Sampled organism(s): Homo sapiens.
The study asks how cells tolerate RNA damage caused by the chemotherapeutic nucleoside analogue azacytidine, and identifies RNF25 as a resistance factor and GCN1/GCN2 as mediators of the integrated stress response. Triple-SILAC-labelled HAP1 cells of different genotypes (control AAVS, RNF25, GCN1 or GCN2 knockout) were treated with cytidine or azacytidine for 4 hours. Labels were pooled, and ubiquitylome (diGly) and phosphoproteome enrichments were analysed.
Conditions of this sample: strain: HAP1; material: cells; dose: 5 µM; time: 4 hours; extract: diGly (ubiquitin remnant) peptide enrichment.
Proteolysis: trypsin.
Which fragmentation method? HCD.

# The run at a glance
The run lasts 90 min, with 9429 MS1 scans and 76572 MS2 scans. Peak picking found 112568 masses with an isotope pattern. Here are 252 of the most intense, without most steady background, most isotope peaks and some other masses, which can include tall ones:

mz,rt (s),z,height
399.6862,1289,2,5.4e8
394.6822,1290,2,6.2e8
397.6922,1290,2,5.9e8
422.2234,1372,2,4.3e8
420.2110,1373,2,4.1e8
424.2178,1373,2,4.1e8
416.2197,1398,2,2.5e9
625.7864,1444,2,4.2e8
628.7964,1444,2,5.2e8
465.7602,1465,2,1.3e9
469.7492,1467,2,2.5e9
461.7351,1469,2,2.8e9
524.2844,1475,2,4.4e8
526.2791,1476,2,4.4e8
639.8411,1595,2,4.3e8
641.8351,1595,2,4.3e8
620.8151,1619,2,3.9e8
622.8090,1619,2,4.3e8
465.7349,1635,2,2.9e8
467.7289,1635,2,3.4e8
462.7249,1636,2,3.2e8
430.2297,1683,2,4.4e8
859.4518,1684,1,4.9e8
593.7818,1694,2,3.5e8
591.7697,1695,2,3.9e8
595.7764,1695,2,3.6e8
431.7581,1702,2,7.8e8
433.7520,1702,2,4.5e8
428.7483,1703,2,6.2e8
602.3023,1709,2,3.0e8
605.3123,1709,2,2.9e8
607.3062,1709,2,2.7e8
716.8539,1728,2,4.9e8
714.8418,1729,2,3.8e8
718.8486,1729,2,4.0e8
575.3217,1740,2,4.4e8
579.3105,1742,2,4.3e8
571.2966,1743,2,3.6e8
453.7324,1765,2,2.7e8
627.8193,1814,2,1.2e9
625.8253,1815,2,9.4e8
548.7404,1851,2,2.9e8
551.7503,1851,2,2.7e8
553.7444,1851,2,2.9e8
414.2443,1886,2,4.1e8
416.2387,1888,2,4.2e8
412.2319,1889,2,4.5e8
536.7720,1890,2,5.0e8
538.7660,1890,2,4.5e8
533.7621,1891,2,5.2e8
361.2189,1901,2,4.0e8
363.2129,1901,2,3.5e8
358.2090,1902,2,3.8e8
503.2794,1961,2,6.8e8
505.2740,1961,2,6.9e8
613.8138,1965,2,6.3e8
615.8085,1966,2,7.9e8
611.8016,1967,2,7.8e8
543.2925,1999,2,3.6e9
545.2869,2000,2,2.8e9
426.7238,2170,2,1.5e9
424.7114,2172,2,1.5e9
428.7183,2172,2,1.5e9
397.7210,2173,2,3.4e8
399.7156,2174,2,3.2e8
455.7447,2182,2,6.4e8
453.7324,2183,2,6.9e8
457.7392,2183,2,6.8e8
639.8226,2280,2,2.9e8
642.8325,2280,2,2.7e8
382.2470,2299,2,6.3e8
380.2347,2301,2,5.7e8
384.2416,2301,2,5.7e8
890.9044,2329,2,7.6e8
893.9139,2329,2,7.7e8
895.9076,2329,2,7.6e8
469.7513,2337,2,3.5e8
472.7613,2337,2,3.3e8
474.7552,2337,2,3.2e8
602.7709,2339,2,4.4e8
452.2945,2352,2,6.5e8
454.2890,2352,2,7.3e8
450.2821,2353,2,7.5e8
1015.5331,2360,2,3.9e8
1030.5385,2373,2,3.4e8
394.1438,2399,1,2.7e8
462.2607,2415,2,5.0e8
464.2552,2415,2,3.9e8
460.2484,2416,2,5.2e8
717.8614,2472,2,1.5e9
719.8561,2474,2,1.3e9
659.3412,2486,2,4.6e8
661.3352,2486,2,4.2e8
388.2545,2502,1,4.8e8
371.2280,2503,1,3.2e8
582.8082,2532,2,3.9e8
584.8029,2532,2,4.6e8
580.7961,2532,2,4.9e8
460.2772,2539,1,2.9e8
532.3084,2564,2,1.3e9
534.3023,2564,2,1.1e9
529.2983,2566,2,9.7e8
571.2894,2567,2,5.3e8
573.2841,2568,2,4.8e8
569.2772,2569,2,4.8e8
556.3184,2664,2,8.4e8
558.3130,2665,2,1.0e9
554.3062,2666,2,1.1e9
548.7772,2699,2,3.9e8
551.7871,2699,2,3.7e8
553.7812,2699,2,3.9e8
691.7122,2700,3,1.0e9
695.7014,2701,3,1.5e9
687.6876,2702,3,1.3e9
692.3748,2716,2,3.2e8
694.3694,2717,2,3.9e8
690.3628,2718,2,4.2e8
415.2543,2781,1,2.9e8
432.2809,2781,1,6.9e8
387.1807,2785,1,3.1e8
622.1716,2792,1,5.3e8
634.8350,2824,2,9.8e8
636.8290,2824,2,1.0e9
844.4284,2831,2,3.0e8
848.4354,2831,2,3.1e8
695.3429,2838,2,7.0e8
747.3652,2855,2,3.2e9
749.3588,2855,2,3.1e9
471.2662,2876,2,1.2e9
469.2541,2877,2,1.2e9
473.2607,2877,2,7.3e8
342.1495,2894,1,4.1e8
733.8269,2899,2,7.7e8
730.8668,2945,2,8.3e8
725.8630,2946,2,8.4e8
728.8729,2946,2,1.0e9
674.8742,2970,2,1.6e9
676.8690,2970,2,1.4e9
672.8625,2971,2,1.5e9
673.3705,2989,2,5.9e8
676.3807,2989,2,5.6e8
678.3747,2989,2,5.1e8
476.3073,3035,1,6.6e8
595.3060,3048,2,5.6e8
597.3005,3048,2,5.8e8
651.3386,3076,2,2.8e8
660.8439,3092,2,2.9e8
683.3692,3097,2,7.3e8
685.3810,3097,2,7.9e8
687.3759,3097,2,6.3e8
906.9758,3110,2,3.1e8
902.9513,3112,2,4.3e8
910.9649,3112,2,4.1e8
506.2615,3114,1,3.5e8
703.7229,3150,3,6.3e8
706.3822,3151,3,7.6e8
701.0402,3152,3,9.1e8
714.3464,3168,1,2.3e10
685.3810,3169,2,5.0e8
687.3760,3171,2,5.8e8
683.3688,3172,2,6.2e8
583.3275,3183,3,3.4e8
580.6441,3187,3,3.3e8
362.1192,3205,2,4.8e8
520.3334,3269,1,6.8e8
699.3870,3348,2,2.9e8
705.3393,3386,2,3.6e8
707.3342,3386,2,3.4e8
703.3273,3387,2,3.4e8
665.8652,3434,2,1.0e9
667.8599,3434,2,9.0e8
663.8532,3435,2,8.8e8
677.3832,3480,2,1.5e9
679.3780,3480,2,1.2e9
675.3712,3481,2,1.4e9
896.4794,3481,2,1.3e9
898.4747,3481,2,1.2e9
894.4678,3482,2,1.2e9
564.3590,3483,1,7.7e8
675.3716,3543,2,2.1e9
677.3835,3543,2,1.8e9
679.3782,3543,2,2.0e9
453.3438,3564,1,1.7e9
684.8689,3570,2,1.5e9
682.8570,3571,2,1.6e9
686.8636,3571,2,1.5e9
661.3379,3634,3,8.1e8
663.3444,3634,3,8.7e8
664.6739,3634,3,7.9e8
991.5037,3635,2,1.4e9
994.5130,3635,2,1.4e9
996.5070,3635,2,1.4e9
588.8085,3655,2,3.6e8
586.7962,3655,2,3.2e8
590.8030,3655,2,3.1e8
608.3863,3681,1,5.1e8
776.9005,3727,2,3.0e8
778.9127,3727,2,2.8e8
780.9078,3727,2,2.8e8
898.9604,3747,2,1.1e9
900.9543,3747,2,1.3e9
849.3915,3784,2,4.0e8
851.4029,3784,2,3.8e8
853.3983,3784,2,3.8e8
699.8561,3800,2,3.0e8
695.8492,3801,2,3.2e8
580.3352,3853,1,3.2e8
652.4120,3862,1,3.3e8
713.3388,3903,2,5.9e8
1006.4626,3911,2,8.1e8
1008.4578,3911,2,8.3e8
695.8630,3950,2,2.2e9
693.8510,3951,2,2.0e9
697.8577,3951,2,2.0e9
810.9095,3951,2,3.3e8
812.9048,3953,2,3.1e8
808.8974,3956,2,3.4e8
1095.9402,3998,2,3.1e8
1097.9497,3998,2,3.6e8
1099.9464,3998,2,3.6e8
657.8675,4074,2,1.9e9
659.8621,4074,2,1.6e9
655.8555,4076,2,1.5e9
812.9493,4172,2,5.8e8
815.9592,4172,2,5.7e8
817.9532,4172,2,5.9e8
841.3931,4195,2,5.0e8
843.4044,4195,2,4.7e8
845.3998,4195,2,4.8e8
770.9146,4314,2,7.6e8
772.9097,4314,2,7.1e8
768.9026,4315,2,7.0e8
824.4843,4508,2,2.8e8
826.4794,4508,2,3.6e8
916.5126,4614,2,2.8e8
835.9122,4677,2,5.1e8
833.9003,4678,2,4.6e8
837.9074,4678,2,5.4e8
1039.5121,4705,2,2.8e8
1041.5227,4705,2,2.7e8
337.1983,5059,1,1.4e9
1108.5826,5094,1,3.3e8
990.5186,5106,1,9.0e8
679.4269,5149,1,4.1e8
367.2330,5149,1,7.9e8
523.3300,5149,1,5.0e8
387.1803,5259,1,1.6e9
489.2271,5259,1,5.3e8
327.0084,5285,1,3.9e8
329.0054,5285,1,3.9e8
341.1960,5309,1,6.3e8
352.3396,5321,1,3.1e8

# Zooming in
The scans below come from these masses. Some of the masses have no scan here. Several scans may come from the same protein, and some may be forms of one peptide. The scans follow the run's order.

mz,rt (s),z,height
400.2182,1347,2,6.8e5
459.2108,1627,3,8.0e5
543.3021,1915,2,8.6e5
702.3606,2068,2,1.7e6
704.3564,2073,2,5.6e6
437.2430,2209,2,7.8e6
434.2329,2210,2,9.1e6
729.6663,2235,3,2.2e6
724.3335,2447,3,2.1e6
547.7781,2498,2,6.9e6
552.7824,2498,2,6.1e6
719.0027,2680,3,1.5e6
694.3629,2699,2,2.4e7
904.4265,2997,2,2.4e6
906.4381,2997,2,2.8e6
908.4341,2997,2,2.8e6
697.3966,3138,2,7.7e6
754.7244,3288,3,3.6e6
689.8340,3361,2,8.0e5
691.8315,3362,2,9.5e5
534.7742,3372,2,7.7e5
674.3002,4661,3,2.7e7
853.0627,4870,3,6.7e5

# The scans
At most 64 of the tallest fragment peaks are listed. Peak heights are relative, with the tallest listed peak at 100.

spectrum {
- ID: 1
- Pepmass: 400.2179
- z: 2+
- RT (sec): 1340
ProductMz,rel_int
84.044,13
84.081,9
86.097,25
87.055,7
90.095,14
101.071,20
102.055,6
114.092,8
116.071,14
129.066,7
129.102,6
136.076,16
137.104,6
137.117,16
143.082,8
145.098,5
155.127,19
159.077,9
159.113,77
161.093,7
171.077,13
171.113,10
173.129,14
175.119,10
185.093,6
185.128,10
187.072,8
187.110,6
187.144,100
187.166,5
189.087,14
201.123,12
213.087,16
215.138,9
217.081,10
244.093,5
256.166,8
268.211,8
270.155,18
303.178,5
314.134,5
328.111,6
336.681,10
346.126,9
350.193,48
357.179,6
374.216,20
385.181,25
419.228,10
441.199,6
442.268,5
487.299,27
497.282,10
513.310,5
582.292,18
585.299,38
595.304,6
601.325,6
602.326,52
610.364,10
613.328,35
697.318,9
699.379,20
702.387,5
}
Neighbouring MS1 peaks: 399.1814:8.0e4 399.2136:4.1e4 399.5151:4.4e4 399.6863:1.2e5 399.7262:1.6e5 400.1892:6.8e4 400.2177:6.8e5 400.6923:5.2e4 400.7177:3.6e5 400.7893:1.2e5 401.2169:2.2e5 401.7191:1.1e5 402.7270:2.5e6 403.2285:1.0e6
First choice: TITVDDK(+8.01) - 55%
Labelled peaks:
ion	m/z
imm(L/I)	86.097
y1-18	137.117
y1	155.127
a2	187.144
b2	215.138
y2	270.155
y3	385.181
y5	585.299

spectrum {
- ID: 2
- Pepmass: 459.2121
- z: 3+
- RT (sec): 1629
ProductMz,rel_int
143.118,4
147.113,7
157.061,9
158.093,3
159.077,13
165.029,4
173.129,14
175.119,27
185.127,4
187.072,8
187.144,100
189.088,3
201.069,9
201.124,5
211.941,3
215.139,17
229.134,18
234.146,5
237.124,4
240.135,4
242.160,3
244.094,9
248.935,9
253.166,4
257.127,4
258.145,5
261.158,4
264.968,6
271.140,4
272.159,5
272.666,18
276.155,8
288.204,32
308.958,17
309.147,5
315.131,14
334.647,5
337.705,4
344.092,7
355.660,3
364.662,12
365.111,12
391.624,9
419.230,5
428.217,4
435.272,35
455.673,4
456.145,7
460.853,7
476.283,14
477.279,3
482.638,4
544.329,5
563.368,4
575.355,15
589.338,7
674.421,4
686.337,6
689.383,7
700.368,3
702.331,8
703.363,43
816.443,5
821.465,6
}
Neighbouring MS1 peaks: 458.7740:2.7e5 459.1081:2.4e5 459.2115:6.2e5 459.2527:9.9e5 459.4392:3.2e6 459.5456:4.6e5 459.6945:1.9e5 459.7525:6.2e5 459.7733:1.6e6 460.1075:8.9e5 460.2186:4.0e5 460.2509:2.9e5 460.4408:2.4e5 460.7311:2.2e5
First choice: GEGDC[+125.0477]DVVK[+114.0429]SK - 90%
Labelled peaks:
ion	m/z
y1	147.113
a2	159.077
b2	187.072
y2	234.146
b3	244.094
y3	476.283
y4	575.355
y5	674.421

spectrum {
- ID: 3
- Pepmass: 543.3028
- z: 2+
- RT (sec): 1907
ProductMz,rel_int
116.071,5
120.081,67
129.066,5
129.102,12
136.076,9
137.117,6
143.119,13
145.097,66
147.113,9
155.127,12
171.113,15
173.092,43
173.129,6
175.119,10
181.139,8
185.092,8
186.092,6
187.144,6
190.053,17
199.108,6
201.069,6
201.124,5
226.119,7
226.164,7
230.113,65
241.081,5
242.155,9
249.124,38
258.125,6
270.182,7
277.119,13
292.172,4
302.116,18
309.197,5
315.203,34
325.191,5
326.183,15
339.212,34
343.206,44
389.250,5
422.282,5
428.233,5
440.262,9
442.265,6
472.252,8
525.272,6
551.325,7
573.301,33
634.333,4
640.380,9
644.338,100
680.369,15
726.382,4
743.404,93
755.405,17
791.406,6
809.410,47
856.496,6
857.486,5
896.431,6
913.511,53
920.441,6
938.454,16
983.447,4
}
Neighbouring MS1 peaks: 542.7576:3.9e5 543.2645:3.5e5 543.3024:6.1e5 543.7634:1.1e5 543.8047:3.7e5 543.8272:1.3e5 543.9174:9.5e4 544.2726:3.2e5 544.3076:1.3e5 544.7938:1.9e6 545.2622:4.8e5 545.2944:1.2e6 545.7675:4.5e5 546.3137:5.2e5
First choice: TAGLVATEPAR - 99%
Labelled peaks:
ion	m/z
int(AG)	129.066
int(GL-28)	143.119
a2	145.097
int(GL)	171.113
b2	173.092
y1	175.119
b3	230.113
int(GLV)	270.182
b4-18	325.191
y3-17	326.183
y3	343.206
b5	442.265
y4	472.252
y5	573.301
y6	644.338
y7-17	726.382
y8	856.496
y9	913.511

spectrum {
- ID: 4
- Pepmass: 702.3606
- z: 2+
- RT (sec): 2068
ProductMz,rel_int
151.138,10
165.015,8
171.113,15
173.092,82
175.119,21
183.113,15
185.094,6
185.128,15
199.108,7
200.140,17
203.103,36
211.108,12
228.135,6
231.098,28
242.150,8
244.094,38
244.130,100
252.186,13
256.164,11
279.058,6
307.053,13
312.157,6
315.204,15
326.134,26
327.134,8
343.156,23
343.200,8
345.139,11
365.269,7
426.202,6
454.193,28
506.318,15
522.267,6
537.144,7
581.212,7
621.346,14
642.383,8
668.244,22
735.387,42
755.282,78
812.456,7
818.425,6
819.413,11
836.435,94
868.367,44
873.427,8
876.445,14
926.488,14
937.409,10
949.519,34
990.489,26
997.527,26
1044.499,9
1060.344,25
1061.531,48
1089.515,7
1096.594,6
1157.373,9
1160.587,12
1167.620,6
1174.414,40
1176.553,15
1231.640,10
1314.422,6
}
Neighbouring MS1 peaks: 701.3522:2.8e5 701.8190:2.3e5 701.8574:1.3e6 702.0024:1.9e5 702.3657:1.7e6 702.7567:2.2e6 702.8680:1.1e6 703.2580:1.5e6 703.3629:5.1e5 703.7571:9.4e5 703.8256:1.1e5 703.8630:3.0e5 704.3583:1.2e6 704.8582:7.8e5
First choice: TAAVANSM(+15.99)NYLTK(+4.03) - 99%
Labelled peaks:
ion	m/z
y1	151.138
b2	173.092
int(AAV)	242.150
b3	244.130
y2	252.186
a4	315.204
b4	343.200
y3	365.269
y9-18^2	522.267
y5	642.383
y7	876.445
y8-64	926.488
y8	990.489
y9-64	997.527
y9-17	1044.499
y9	1061.531
y10-64	1096.594
y10	1160.587
y11	1231.640

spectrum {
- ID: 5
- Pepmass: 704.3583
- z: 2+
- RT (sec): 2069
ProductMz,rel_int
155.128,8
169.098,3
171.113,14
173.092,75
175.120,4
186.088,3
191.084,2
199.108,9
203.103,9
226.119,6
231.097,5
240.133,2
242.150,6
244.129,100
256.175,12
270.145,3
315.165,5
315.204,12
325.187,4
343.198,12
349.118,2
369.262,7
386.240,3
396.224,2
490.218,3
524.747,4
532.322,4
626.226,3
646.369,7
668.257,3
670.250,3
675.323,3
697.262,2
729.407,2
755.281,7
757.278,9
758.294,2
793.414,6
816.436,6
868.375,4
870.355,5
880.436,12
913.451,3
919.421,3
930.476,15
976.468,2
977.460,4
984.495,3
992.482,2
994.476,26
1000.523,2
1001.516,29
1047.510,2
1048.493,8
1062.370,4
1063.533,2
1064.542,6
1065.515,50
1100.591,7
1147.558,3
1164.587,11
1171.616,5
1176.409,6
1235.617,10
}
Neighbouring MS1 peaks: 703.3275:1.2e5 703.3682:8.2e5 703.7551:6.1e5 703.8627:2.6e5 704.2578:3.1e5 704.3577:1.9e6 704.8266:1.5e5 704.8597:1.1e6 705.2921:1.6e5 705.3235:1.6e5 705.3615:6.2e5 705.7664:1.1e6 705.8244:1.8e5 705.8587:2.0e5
Compared with scan 4, the neutral mass is about 4.00 Da heavier. Recurring here: that scan's b2, b3 and b4. Moved by the same mass: scan 4's y1 to 155.128, y2 to 256.175, y3 to 369.262, y5 to 646.369, y7 to 880.436.
First choice: TAAVANSM(+15.99)NYLTK(+8.01) - 99%
Labelled peaks:
ion	m/z
y1	155.128
int(AV)	171.113
b2	173.092
int(AN)	186.088
b3-18	226.119
int(AAV)	242.150
b3	244.129
y2	256.175
a4	315.204
b4-18	325.187
b4	343.198
int(NSM(+15.99))	349.118
y3	369.262
b5-18	396.224
y9-17^2	524.747
y4	532.322
y5	646.369
y6-64	729.407
y7-64	816.436
y7	880.436
y8-64	930.476
y8-18	976.468
y8-17	977.460
y8	994.476
y9-64	1001.516
y9-18	1047.510
y9-17	1048.493
y9	1065.515
y10-64	1100.591
y10-17	1147.558
y10	1164.587
y11-64	1171.616
y11	1235.617

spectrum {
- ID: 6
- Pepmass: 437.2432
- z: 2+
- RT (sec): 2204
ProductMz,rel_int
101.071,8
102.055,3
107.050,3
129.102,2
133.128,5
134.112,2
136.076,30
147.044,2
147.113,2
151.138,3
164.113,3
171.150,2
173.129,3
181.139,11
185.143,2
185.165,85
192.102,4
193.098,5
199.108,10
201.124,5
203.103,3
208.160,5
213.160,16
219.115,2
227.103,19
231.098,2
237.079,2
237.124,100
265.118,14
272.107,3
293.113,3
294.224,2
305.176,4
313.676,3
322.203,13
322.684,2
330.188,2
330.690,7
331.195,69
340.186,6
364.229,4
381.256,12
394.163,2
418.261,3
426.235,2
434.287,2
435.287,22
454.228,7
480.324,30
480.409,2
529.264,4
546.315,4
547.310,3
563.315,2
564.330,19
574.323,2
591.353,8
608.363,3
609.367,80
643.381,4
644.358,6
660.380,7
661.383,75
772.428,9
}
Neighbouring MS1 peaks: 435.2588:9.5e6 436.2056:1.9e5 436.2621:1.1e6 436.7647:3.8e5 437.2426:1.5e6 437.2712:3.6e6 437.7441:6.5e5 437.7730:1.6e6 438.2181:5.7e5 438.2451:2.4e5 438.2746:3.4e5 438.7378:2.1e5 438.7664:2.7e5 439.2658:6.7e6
First choice: TYEVSLR(+6.02) - 99%
Labelled peaks:
ion	m/z
imm(E)	102.055
imm(Y)	136.076
y1-17	164.113
y1	181.139
a2	237.124
b2	265.118
y2	294.224
y3-17	364.229
y3	381.256
b3	394.163
y4	480.324
y5-18	591.353
y5	609.367
y6	772.428

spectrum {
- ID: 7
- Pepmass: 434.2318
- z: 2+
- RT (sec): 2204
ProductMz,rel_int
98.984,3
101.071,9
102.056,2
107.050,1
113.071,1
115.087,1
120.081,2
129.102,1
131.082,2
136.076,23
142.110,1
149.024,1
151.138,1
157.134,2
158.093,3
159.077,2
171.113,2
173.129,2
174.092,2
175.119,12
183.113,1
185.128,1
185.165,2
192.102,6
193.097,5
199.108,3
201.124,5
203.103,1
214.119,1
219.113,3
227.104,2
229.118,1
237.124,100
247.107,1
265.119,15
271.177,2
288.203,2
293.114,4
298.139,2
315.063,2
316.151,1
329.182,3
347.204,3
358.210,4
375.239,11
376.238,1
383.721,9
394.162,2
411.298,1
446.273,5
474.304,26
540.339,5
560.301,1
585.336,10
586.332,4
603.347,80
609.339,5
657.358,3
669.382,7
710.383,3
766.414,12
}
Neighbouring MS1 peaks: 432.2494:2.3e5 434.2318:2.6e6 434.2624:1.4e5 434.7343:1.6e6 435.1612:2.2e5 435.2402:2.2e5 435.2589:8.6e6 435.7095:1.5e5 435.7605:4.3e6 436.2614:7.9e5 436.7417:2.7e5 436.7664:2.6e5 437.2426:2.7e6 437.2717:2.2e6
Against scan 6, the neutral mass is about 6.02 Da lighter. The peaks in common include that scan's b2 and b3. Moved by the same mass: scan 6's y1 to 175.119, y2 to 288.203, y3 to 375.239, y4 to 474.304, y5 to 603.347.
First choice: TYEVSLR - 99%
Labelled peaks:
ion	m/z
imm(E)	102.056
imm(Y)	136.076
y1-17	158.093
int(SL-28)	173.129
y1	175.119
int(SL-18)	183.113
int(SL)	201.124
int(EV)	229.118
a2	237.124
b2-18	247.107
b2	265.119
y2-17	271.177
y2	288.203
int(YE)	293.114
int(EVS-18)	298.139
int(EVS)	316.151
y3-17	358.210
y3	375.239
b3	394.162
y4	474.304
y5-18	585.336
y5	603.347
y6	766.414

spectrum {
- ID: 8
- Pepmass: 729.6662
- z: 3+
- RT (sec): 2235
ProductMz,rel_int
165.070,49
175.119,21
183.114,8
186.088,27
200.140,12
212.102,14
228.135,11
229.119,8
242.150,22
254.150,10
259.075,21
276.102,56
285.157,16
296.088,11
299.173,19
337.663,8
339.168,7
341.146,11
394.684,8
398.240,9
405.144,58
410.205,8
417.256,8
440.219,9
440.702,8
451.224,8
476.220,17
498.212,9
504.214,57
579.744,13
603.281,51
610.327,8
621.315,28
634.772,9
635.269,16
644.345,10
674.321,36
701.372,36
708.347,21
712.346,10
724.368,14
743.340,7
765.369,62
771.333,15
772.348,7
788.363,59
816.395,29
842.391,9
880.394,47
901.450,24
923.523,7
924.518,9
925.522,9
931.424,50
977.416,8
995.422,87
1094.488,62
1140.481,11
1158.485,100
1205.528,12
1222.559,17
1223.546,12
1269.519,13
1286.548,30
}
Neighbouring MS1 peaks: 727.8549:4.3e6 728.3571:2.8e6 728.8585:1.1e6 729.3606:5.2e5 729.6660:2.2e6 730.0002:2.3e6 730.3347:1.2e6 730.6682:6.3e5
First choice: M(+15.99)QEVVANLQYDDGSGM(+15.99)K(+114.04)R - 99%
Labelled peaks:
ion	m/z
y1	175.119
int(AN)	186.088
int(NL-28)	200.140
b2-64	212.102
int(NL)	228.135
int(EV)	229.119
int(LQ)	242.150
b2-17	259.075
b2	276.102
int(VAN)	285.157
int(ANL)	299.173
b3-64	341.146
int(VANL)	398.240
b3	405.144
y2	417.256
y7^2	440.702
a4	476.220
y8^2	498.212
b4	504.214
y9^2	579.744
b5	603.281
y4	621.315
y10-18^2	634.772
y10-17^2	635.269
y5-64	644.345
b6	674.321
y6-64	701.372
y5	708.347
b7-64	724.368
y6	765.369
b7-17	771.333
b7	788.363
y7-64	816.395
y14^2	842.391
y7	880.394
b8	901.450
y8-64	931.424
y8-18	977.416
y8	995.422
y9-64	1094.488
y9-18	1140.481
y9	1158.485
y10-17	1269.519
y10	1286.548

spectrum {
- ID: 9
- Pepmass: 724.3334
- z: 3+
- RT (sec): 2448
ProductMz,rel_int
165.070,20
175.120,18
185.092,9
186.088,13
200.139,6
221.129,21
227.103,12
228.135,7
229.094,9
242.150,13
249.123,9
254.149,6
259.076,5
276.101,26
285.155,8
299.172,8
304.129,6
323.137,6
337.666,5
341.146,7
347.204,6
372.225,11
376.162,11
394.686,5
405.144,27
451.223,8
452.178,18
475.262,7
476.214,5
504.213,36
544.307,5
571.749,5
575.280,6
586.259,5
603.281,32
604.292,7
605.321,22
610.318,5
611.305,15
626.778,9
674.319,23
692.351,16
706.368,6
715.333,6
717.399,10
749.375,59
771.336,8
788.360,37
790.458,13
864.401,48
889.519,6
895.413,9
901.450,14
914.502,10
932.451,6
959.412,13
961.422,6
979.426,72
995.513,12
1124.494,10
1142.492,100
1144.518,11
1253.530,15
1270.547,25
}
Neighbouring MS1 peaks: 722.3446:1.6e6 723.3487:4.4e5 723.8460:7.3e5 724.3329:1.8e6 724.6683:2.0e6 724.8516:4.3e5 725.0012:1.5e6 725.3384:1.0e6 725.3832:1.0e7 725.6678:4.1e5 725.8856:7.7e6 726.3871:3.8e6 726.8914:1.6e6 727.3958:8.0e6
Against scan 8, this peptide measures about 16.00 Da lighter. Recurring here: that scan's b2, b3, b4, b5, b6, b7, b8 and y1. Shifted by that mass: scan 8's y4 to 605.321, y5 to 692.351, y6 to 749.375, y7 to 864.401, y8 to 979.426.
First choice: M(+15.99)QEVVANLQYDDGSGMK(+114.04)R - 99%
Labelled peaks:
ion	m/z
y1	175.120
int(AN)	186.088
int(NL-28)	200.139
int(NL)	228.135
int(LQ)	242.150
b2-17	259.076
b2	276.101
int(VAN)	285.155
int(ANL)	299.172
b3-64	341.146
b3	405.144
a4	476.214
b4	504.213
y9^2	571.749
b5-17	586.259
b5	603.281
y4	605.321
b6-64	610.318
y10-18^2	626.778
b6	674.319
y5	692.351
y6	749.375
b7-17	771.336
b7	788.360
y7	864.401
b8	901.450
y8-18	961.422
y8	979.426
y9	1142.492
y10-17	1253.530
y10	1270.547

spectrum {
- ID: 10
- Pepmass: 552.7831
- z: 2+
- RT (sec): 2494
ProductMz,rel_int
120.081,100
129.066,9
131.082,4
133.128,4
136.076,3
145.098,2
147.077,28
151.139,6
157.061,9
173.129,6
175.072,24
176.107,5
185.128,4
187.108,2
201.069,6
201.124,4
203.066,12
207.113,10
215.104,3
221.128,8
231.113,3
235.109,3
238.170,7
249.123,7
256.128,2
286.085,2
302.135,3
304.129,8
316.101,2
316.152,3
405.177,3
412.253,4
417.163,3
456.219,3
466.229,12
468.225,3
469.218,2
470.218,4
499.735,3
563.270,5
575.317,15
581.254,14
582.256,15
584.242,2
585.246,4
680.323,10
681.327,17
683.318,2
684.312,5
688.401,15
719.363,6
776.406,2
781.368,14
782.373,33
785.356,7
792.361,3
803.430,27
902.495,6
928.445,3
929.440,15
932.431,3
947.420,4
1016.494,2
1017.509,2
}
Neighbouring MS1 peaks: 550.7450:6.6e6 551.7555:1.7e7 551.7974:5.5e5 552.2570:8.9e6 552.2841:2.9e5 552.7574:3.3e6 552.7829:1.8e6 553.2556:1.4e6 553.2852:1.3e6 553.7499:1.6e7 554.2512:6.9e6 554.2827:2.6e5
First choice: SDVDLYQVR(+10.01) - 99%
Labelled peaks:
ion	m/z
imm(Y)	136.076
a2	175.072
y1	185.128
b2	203.066
b3	302.135
y3	412.253
b4	417.163
y4	575.317
y5	688.401
y6	803.430
y7	902.495

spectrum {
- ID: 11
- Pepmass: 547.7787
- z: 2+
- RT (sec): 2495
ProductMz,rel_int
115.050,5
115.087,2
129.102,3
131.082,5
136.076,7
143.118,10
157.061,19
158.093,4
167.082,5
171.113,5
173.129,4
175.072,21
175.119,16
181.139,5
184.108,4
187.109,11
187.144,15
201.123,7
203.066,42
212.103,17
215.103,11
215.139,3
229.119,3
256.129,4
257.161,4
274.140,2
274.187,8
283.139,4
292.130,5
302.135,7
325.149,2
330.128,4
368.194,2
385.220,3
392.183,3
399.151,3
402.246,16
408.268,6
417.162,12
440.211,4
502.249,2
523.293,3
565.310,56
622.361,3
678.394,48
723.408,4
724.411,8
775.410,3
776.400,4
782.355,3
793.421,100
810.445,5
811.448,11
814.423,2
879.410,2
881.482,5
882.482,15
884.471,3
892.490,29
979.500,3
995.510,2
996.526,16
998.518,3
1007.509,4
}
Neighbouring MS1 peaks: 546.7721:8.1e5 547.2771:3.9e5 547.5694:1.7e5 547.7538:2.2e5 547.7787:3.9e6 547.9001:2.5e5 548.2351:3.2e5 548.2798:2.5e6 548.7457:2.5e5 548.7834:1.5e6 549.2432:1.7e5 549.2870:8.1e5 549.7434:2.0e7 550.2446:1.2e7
Against scan 10, this peptide measures about 10.01 Da lighter. Shared peaks include that scan's b2, b3 and b4. Moved by the same mass: that scan's y1 to 175.119, y3 to 402.246, y4 to 565.310, y5 to 678.394, y6 to 793.421.
First choice: SDVDLYQVR - 99%
Labelled peaks:
ion	m/z
imm(Y)	136.076
y1-17	158.093
a2	175.072
y1	175.119
int(DV-28)	187.109
int(DL-28)	201.123
b2	203.066
int(DV)	215.103
int(DL)	229.119
y2-17	257.161
a3	274.140
y2	274.187
int(YQ)	292.130
b3	302.135
int(DVD)	330.128
y3-17	385.220
int(DLY)	392.183
b4-18	399.151
y3	402.246
b4	417.162
y4	565.310
y5	678.394
y6-18	775.410
y6-17	776.400
y6	793.421
y7	892.490
y8	1007.509

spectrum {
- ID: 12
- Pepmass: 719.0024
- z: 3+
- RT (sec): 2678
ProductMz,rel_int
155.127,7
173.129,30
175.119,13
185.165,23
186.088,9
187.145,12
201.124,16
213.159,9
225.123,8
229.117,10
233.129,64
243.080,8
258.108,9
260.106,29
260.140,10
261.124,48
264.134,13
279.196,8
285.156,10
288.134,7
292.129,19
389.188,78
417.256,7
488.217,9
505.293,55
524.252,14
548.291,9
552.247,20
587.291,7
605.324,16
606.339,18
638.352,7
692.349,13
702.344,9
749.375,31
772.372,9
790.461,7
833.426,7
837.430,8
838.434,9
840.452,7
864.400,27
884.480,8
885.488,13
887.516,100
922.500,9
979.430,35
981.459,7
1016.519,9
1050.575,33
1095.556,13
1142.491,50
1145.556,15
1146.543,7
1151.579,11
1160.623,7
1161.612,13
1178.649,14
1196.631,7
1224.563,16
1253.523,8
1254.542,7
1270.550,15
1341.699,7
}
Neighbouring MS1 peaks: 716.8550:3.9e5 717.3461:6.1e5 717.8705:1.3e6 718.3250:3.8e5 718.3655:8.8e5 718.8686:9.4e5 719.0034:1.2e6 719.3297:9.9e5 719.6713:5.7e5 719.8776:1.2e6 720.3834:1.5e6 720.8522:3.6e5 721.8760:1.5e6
Against scan 9, this peptide measures about 15.99 Da lighter. Recurring here: scan 9's y1, y4, y5, y6, y7, y8, y9 and y10. Moved by the same mass: scan 9's b2 to 260.106, b4 to 488.217, b5 to 587.291, b7 to 772.372.
First choice: MQEVVANLQYDDGSGMK(+114.04)R - 99%
Labelled peaks:
ion	m/z
y1	175.119
b2-17	243.080
b2	260.106
int(VAN)	285.156
y2	417.256
b4	488.217
y3	548.291
b5	587.291
y4	605.324
y5	692.349
y6	749.375
b7	772.372
y7	864.400
y8	979.430
y9	1142.491
y10-17	1253.523
y10	1270.550

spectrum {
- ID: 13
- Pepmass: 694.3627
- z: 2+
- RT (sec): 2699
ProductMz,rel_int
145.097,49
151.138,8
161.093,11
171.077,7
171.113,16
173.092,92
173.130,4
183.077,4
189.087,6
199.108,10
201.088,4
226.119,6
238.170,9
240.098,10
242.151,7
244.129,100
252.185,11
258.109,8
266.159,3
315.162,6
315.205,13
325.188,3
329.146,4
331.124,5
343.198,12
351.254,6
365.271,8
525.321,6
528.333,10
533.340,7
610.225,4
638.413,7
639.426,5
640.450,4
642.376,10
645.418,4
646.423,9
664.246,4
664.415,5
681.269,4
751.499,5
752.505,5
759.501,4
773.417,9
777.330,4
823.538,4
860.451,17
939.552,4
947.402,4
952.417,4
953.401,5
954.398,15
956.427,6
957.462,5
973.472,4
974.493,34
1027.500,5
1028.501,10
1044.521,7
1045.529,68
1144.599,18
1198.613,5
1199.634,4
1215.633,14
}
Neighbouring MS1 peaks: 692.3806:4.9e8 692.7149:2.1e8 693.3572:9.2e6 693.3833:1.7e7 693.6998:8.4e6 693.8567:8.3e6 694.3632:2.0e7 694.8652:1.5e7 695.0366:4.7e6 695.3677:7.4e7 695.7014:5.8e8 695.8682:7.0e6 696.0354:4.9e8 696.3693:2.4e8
Compared with scan 4, the neutral mass is about 16.00 Da lighter. The peaks in common include scan 4's b2, b3, b4, y1, y2, y3 and y5. Shifted by that mass: scan 4's y7 to 860.451, y8 to 974.493, y9 to 1045.529, y10 to 1144.599, y11 to 1215.633.
First choice: TAAVANSMNYLTK(+4.03) - 99%
Labelled peaks:
ion	m/z
a2	145.097
y1	151.138
int(AV)	171.113
b2	173.092
b3-18	226.119
int(AAV)	242.151
b3	244.129
y2	252.185
a4	315.205
b4-18	325.188
b4	343.198
y3	365.271
y4	528.333
y5	642.376
y6	773.417
y7	860.451
y8-17	957.462
y8	974.493
y9-17	1028.501
y9	1045.529
y10	1144.599
y11-17	1198.613
y11	1215.633

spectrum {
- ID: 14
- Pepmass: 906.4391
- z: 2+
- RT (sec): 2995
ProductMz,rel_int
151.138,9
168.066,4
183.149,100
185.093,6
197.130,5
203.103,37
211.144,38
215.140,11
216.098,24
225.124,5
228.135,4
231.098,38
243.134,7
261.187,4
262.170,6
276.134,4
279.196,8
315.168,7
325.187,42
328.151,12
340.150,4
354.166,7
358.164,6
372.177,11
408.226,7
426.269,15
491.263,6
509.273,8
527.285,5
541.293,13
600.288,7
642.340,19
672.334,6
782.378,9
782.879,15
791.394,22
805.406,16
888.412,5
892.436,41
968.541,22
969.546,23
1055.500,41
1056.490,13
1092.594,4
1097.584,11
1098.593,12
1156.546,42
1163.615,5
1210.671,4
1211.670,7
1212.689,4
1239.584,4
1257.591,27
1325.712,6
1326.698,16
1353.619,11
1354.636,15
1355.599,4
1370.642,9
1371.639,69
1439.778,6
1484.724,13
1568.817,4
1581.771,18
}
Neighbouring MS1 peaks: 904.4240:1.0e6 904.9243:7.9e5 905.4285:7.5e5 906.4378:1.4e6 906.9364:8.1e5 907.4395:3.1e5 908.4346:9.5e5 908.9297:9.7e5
First choice: TEPINTTYSYTDFQK(+4.03) - 99%
Labelled peaks:
ion	m/z
y1	151.138
int(PI-28)	183.149
a2	203.103
int(PI)	211.144
int(NT)	216.098
int(IN)	228.135
b2	231.098
y2-18	261.187
y2-17	262.170
int(FQ)	276.134
y2	279.196
int(PIN)	325.187
b3	328.151
y3	426.269
int(PINTT)	527.285
y4	541.293
y5	642.340
y13-17^2	782.879
y13^2	791.394
y6	805.406
y7	892.436
y8	1055.500
y9	1156.546
y10-18	1239.584
y10	1257.591
y11-18	1353.619
y11	1371.639
y12	1484.724
y13	1581.771

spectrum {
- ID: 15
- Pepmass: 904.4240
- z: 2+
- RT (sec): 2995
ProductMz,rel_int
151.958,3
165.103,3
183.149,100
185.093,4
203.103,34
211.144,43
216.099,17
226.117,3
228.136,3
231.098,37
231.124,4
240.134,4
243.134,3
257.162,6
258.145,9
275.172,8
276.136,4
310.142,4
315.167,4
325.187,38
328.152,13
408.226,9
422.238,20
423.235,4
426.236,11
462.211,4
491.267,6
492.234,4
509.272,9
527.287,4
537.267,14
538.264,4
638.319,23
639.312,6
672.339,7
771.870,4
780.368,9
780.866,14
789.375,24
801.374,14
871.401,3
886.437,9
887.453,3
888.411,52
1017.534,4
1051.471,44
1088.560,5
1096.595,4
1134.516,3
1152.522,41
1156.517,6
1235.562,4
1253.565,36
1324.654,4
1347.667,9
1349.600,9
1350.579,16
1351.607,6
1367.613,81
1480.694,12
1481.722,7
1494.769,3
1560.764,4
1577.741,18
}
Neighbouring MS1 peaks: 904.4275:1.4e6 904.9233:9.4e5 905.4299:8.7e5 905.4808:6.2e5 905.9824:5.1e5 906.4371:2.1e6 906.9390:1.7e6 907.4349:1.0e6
Relative to scan 14, this peptide measures about 4.03 Da lighter. Recurring here: that scan's b2 and b3. Moved by the same mass: that scan's y2 to 275.172, y3 to 422.238, y4 to 537.267, y5 to 638.319, y6 to 801.374.
First choice: TEPINTTYSYTDFQK - 99%
Labelled peaks:
ion	m/z
int(PI-28)	183.149
a2	203.103
int(PI)	211.144
int(NT)	216.099
int(IN)	228.136
b2	231.098
y2-18	257.162
y2-17	258.145
y2	275.172
int(FQ)	276.136
b3-18	310.142
int(PIN)	325.187
b3	328.152
y3	422.238
int(PINT)	426.236
y4	537.267
y5	638.319
y13-18^2	780.368
y13-17^2	780.866
y13^2	789.375
y6	801.374
y7	888.411
y8	1051.471
y9-18	1134.516
y9	1152.522
y10-18	1235.562
y10	1253.565
y11-18	1349.600
y11-17	1350.579
y11	1367.613
y12	1480.694
y13	1577.741

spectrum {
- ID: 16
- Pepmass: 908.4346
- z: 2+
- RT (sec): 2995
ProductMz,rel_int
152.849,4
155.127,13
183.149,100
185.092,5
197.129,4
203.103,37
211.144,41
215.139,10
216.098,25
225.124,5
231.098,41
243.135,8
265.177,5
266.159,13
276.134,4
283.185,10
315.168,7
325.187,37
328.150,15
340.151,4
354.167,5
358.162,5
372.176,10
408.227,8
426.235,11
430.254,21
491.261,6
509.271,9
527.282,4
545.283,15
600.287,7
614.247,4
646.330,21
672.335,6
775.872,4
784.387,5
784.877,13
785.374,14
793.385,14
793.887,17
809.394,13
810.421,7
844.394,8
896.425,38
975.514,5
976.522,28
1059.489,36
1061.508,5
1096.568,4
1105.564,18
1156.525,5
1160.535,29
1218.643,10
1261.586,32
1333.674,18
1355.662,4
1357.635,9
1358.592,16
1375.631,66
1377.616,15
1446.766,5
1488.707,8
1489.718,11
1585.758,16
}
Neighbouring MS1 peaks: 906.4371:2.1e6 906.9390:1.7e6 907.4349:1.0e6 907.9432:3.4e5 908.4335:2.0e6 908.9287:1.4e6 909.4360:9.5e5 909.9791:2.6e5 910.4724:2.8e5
Against scan 15, this peptide measures about 8.02 Da heavier. The peaks in common include that scan's b2 and b3. Moved by the same mass: scan 15's y3 to 430.254, y4 to 545.283, y5 to 646.330, y6 to 809.394, y7 to 896.425.
First choice: TEPINTTYSYTDFQK(+8.01) - 99%
Labelled peaks:
ion	m/z
y1	155.127
int(PI-28)	183.149
a2	203.103
int(PI)	211.144
int(NT)	216.098
b2	231.098
y2-18	265.177
y2-17	266.159
int(FQ)	276.134
y2	283.185
int(PIN)	325.187
b3	328.150
int(PINT)	426.235
y3	430.254
int(PINTT)	527.282
y4	545.283
y5	646.330
y13-18^2	784.387
y13-17^2	784.877
y13-17^2+i	785.374
y13^2	793.385
y13^2+i	793.887
y6	809.394
y7	896.425
y8	1059.489
y9	1160.535
y10	1261.586
y11-17	1358.592
y11	1375.631
y12	1488.707
y12+i	1489.718
y13	1585.758

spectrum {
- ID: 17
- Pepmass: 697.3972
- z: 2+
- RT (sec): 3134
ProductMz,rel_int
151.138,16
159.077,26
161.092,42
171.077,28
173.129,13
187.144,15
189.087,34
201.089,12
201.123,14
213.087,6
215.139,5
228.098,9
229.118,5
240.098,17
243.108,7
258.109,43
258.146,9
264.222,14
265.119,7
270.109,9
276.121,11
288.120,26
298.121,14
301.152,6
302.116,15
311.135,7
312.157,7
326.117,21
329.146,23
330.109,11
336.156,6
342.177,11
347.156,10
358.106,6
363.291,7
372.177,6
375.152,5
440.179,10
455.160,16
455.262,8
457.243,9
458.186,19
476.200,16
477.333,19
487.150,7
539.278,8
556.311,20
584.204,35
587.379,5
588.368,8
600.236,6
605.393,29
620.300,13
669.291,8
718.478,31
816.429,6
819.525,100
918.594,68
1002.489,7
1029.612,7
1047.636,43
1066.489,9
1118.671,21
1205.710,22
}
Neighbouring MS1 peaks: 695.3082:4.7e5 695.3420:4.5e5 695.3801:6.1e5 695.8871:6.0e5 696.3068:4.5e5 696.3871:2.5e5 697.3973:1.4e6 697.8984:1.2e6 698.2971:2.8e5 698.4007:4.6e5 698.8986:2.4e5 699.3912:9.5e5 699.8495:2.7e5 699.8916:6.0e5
First choice: TSSAEVTIQNVIK(+4.03) - 99%
Labelled peaks:
ion	m/z
y1	151.138
int(SA)	159.077
a2	161.092
b2-18	171.077
int(VT-28)	173.129
int(TI-28)	187.144
b2	189.087
int(AE)	201.089
int(VT)	201.123
int(TI)	215.139
int(EV)	229.118
int(QN)	243.108
b3-18	258.109
y2	264.222
int(SAE-18)	270.109
b3	276.121
int(SAE)	288.120
b4-18	329.146
int(QNV)	342.177
b4	347.156
y3	363.291
int(SSAE)	375.152
int(IQNV)	455.262
int(TIQN)	457.243
b5-18	458.186
b5	476.200
y4	477.333
y5-17	588.368
y5	605.393
y6	718.478
y7	819.525
y8	918.594
y9	1047.636
y10	1118.671
y11	1205.710

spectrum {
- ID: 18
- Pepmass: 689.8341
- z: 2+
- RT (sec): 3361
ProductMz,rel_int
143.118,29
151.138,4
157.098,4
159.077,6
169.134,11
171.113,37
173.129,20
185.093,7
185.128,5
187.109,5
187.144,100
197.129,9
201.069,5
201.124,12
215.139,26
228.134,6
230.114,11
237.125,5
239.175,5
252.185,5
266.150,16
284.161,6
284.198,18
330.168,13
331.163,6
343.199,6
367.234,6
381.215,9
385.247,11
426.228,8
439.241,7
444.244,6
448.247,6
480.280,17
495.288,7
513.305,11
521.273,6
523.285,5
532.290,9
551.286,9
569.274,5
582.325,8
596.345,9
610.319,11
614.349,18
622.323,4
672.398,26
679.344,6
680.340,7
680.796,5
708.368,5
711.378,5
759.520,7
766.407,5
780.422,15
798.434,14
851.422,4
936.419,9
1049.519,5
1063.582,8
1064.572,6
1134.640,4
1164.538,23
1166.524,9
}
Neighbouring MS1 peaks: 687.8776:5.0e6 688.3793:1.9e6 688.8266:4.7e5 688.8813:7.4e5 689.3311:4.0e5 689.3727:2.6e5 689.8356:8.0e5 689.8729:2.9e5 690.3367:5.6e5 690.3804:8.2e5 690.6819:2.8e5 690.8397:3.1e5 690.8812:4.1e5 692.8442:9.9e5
First choice: TIDLC[+125.0477]NNPMTK[+4.0251] - 85%
Labelled peaks:
ion	m/z
y1	151.138
a2	187.144
b2-18	197.129
b2	215.139
y2	252.185
b3	330.168
y4	480.280
y6	708.368
y7	936.419
y8	1049.519
y9	1164.538

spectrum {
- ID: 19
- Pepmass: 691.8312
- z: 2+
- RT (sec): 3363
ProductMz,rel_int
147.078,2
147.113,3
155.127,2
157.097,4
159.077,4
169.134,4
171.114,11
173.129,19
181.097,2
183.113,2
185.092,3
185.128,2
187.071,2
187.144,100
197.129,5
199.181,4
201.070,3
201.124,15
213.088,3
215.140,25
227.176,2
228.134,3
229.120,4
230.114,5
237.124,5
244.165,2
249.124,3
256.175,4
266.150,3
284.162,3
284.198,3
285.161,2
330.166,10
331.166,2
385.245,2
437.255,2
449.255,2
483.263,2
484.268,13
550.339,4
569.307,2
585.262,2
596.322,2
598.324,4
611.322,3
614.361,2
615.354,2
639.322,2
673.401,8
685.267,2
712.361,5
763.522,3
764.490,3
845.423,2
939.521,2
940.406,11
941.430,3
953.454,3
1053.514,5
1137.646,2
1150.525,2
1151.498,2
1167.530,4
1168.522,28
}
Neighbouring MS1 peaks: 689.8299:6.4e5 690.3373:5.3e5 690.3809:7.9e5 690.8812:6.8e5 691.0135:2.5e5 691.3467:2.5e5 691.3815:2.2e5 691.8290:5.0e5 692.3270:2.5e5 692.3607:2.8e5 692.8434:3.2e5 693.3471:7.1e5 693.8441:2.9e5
Against scan 18, this peptide measures about 3.99 Da heavier. The peaks in common include that scan's b2 and b3. Shifted by that mass: that scan's y1 to 155.127, y2 to 256.175, y4 to 484.268, y6 to 712.361, y7 to 940.406.
First choice: TIDLC[+125.0477]NNPMTK[+8.0142] - 90%
Labelled peaks:
ion	m/z
y1	155.127
a2	187.144
b2-18	197.129
int(ID-28)	201.124
b2	215.140
int(ID)	229.120
y2	256.175
b3	330.166
y4	484.268
y6	712.361
y7	940.406
y9-17	1151.498
y9	1168.522

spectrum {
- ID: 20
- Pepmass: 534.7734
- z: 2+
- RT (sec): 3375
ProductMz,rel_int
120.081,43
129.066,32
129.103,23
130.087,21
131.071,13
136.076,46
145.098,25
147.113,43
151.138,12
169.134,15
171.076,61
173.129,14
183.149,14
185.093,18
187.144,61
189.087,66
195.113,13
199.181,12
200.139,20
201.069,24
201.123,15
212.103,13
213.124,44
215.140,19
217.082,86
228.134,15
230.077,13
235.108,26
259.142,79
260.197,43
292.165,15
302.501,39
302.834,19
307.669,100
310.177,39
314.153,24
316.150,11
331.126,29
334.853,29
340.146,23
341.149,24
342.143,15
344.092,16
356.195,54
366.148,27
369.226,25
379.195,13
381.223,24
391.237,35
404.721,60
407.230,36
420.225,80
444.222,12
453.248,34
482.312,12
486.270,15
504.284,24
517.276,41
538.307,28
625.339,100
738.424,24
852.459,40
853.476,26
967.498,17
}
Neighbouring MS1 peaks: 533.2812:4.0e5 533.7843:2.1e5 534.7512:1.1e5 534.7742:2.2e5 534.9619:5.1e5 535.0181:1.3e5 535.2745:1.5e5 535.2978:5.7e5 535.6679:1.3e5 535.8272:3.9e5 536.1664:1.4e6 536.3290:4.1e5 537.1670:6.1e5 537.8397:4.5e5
First choice: TDNISFMLK - 99%
Labelled peaks:
ion	m/z
imm(F)	120.081
y1-18	129.103
y1-17	130.087
y1	147.113
a2	189.087
b2	217.082
y2	260.197
b3	331.126
int(SFM)	366.148
y3	391.237
y4	538.307
y5	625.339
y6	738.424
y7	852.459
y8	967.498

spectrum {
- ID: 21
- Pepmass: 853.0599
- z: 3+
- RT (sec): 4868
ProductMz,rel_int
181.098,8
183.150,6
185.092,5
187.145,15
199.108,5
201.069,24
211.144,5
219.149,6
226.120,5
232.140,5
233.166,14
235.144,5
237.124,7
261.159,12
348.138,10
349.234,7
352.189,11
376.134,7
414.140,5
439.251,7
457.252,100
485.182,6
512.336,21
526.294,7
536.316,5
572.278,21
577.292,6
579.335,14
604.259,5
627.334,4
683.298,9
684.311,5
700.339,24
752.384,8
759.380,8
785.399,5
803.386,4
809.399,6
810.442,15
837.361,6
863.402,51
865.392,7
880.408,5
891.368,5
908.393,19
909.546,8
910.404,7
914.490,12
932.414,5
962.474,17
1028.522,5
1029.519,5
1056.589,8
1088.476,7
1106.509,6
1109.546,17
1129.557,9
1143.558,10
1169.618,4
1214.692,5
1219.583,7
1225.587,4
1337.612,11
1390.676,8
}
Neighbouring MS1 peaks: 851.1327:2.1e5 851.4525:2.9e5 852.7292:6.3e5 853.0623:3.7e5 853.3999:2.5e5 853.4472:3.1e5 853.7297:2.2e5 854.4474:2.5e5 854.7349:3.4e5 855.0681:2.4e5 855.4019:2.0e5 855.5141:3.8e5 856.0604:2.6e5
First choice: FLYGC[+125.0477]QAPTIC[+125.0477]FVYQDPQGR with an M+1 precursor - 90%
Labelled peaks:
ion	m/z
int(PT-18)	181.098
int(PT)	199.108
int(PQ)	226.120
y2	232.140
a2	233.166
b2	261.159
int(C[+125.0477]F-28)	348.138
int(C[+125.0477]F)	376.134
y4	457.252
int(GC[+125.0477]QA)	485.182
y5	572.278
y6	700.339
b6	837.361
y7	863.402
a7	880.408
b7-17	891.368
b7	908.393
y8	962.474
b9-18	1088.476
b9	1106.509
y9	1109.546
b10	1219.583
y10	1337.612

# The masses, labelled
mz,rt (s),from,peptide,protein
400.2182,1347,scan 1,TITVDDK(+8.01) (uncertain),"JAK1, if the peptide is right"
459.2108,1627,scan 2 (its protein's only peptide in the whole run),GEGDC[+125.0477]DVVK[+114.0429]SK,TYW1B (or a close relative) (rests on one peptide)
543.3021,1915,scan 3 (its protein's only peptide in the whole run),TAGLVATEPAR,CAPN15 (rests on one peptide)
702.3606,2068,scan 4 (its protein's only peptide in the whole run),TAAVANSM(+15.99)NYLTK(+4.03),UGGT1 (rests on one peptide)
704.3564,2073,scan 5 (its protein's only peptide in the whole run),TAAVANSM(+15.99)NYLTK(+8.01),UGGT1 (rests on one peptide)
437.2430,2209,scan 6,TYEVSLR(+6.02),DDB1
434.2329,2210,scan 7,TYEVSLR,DDB1
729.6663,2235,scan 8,M(+15.99)QEVVANLQYDDGSGM(+15.99)K(+114.04)R,DDB1
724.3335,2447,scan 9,M(+15.99)QEVVANLQYDDGSGMK(+114.04)R,DDB1
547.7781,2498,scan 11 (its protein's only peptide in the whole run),SDVDLYQVR,PSMD9 (rests on one peptide)
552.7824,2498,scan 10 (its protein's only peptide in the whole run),SDVDLYQVR(+10.01),PSMD9 (rests on one peptide)
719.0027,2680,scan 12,MQEVVANLQYDDGSGMK(+114.04)R,DDB1
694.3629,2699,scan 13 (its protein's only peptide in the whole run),TAAVANSMNYLTK(+4.03),UGGT1 (rests on one peptide)
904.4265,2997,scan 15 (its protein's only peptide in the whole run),TEPINTTYSYTDFQK,DCAF16 (rests on one peptide)
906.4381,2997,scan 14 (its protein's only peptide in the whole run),TEPINTTYSYTDFQK(+4.03),DCAF16 (rests on one peptide)
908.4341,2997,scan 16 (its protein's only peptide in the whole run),TEPINTTYSYTDFQK(+8.01),DCAF16 (rests on one peptide)
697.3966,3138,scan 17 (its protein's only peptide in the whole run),TSSAEVTIQNVIK(+4.03),ADGRE5 (rests on one peptide)
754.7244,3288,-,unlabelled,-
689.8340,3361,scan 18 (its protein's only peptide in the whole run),TIDLC[+125.0477]NNPMTK[+4.0251],UGGT1 (rests on one peptide)
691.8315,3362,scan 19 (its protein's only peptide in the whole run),TIDLC[+125.0477]NNPMTK[+8.0142],UGGT1 (rests on one peptide)
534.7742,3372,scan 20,TDNISFMLK,JAK1
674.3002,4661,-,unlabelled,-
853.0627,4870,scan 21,FLYGC[+125.0477]QAPTIC[+125.0477]FVYQDPQGR with an M+1 precursor,DDB1

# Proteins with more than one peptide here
- Scans 4, 5, 13, 18 and 19: 2 peptides of UDP-glucose:glycoprotein glucosyltransferase 1 (UGGT1, Q9NYU2). These scans cover residues 732-744 and 1489-1499 of its 1555 residues.
- Scans 6, 7, 8, 9, 12 and 21: 3 peptides of DNA damage-binding protein 1 (DDB1, Q16531). These scans cover residues 169-188, 192-198 and 1105-1122 of its 1140 residues.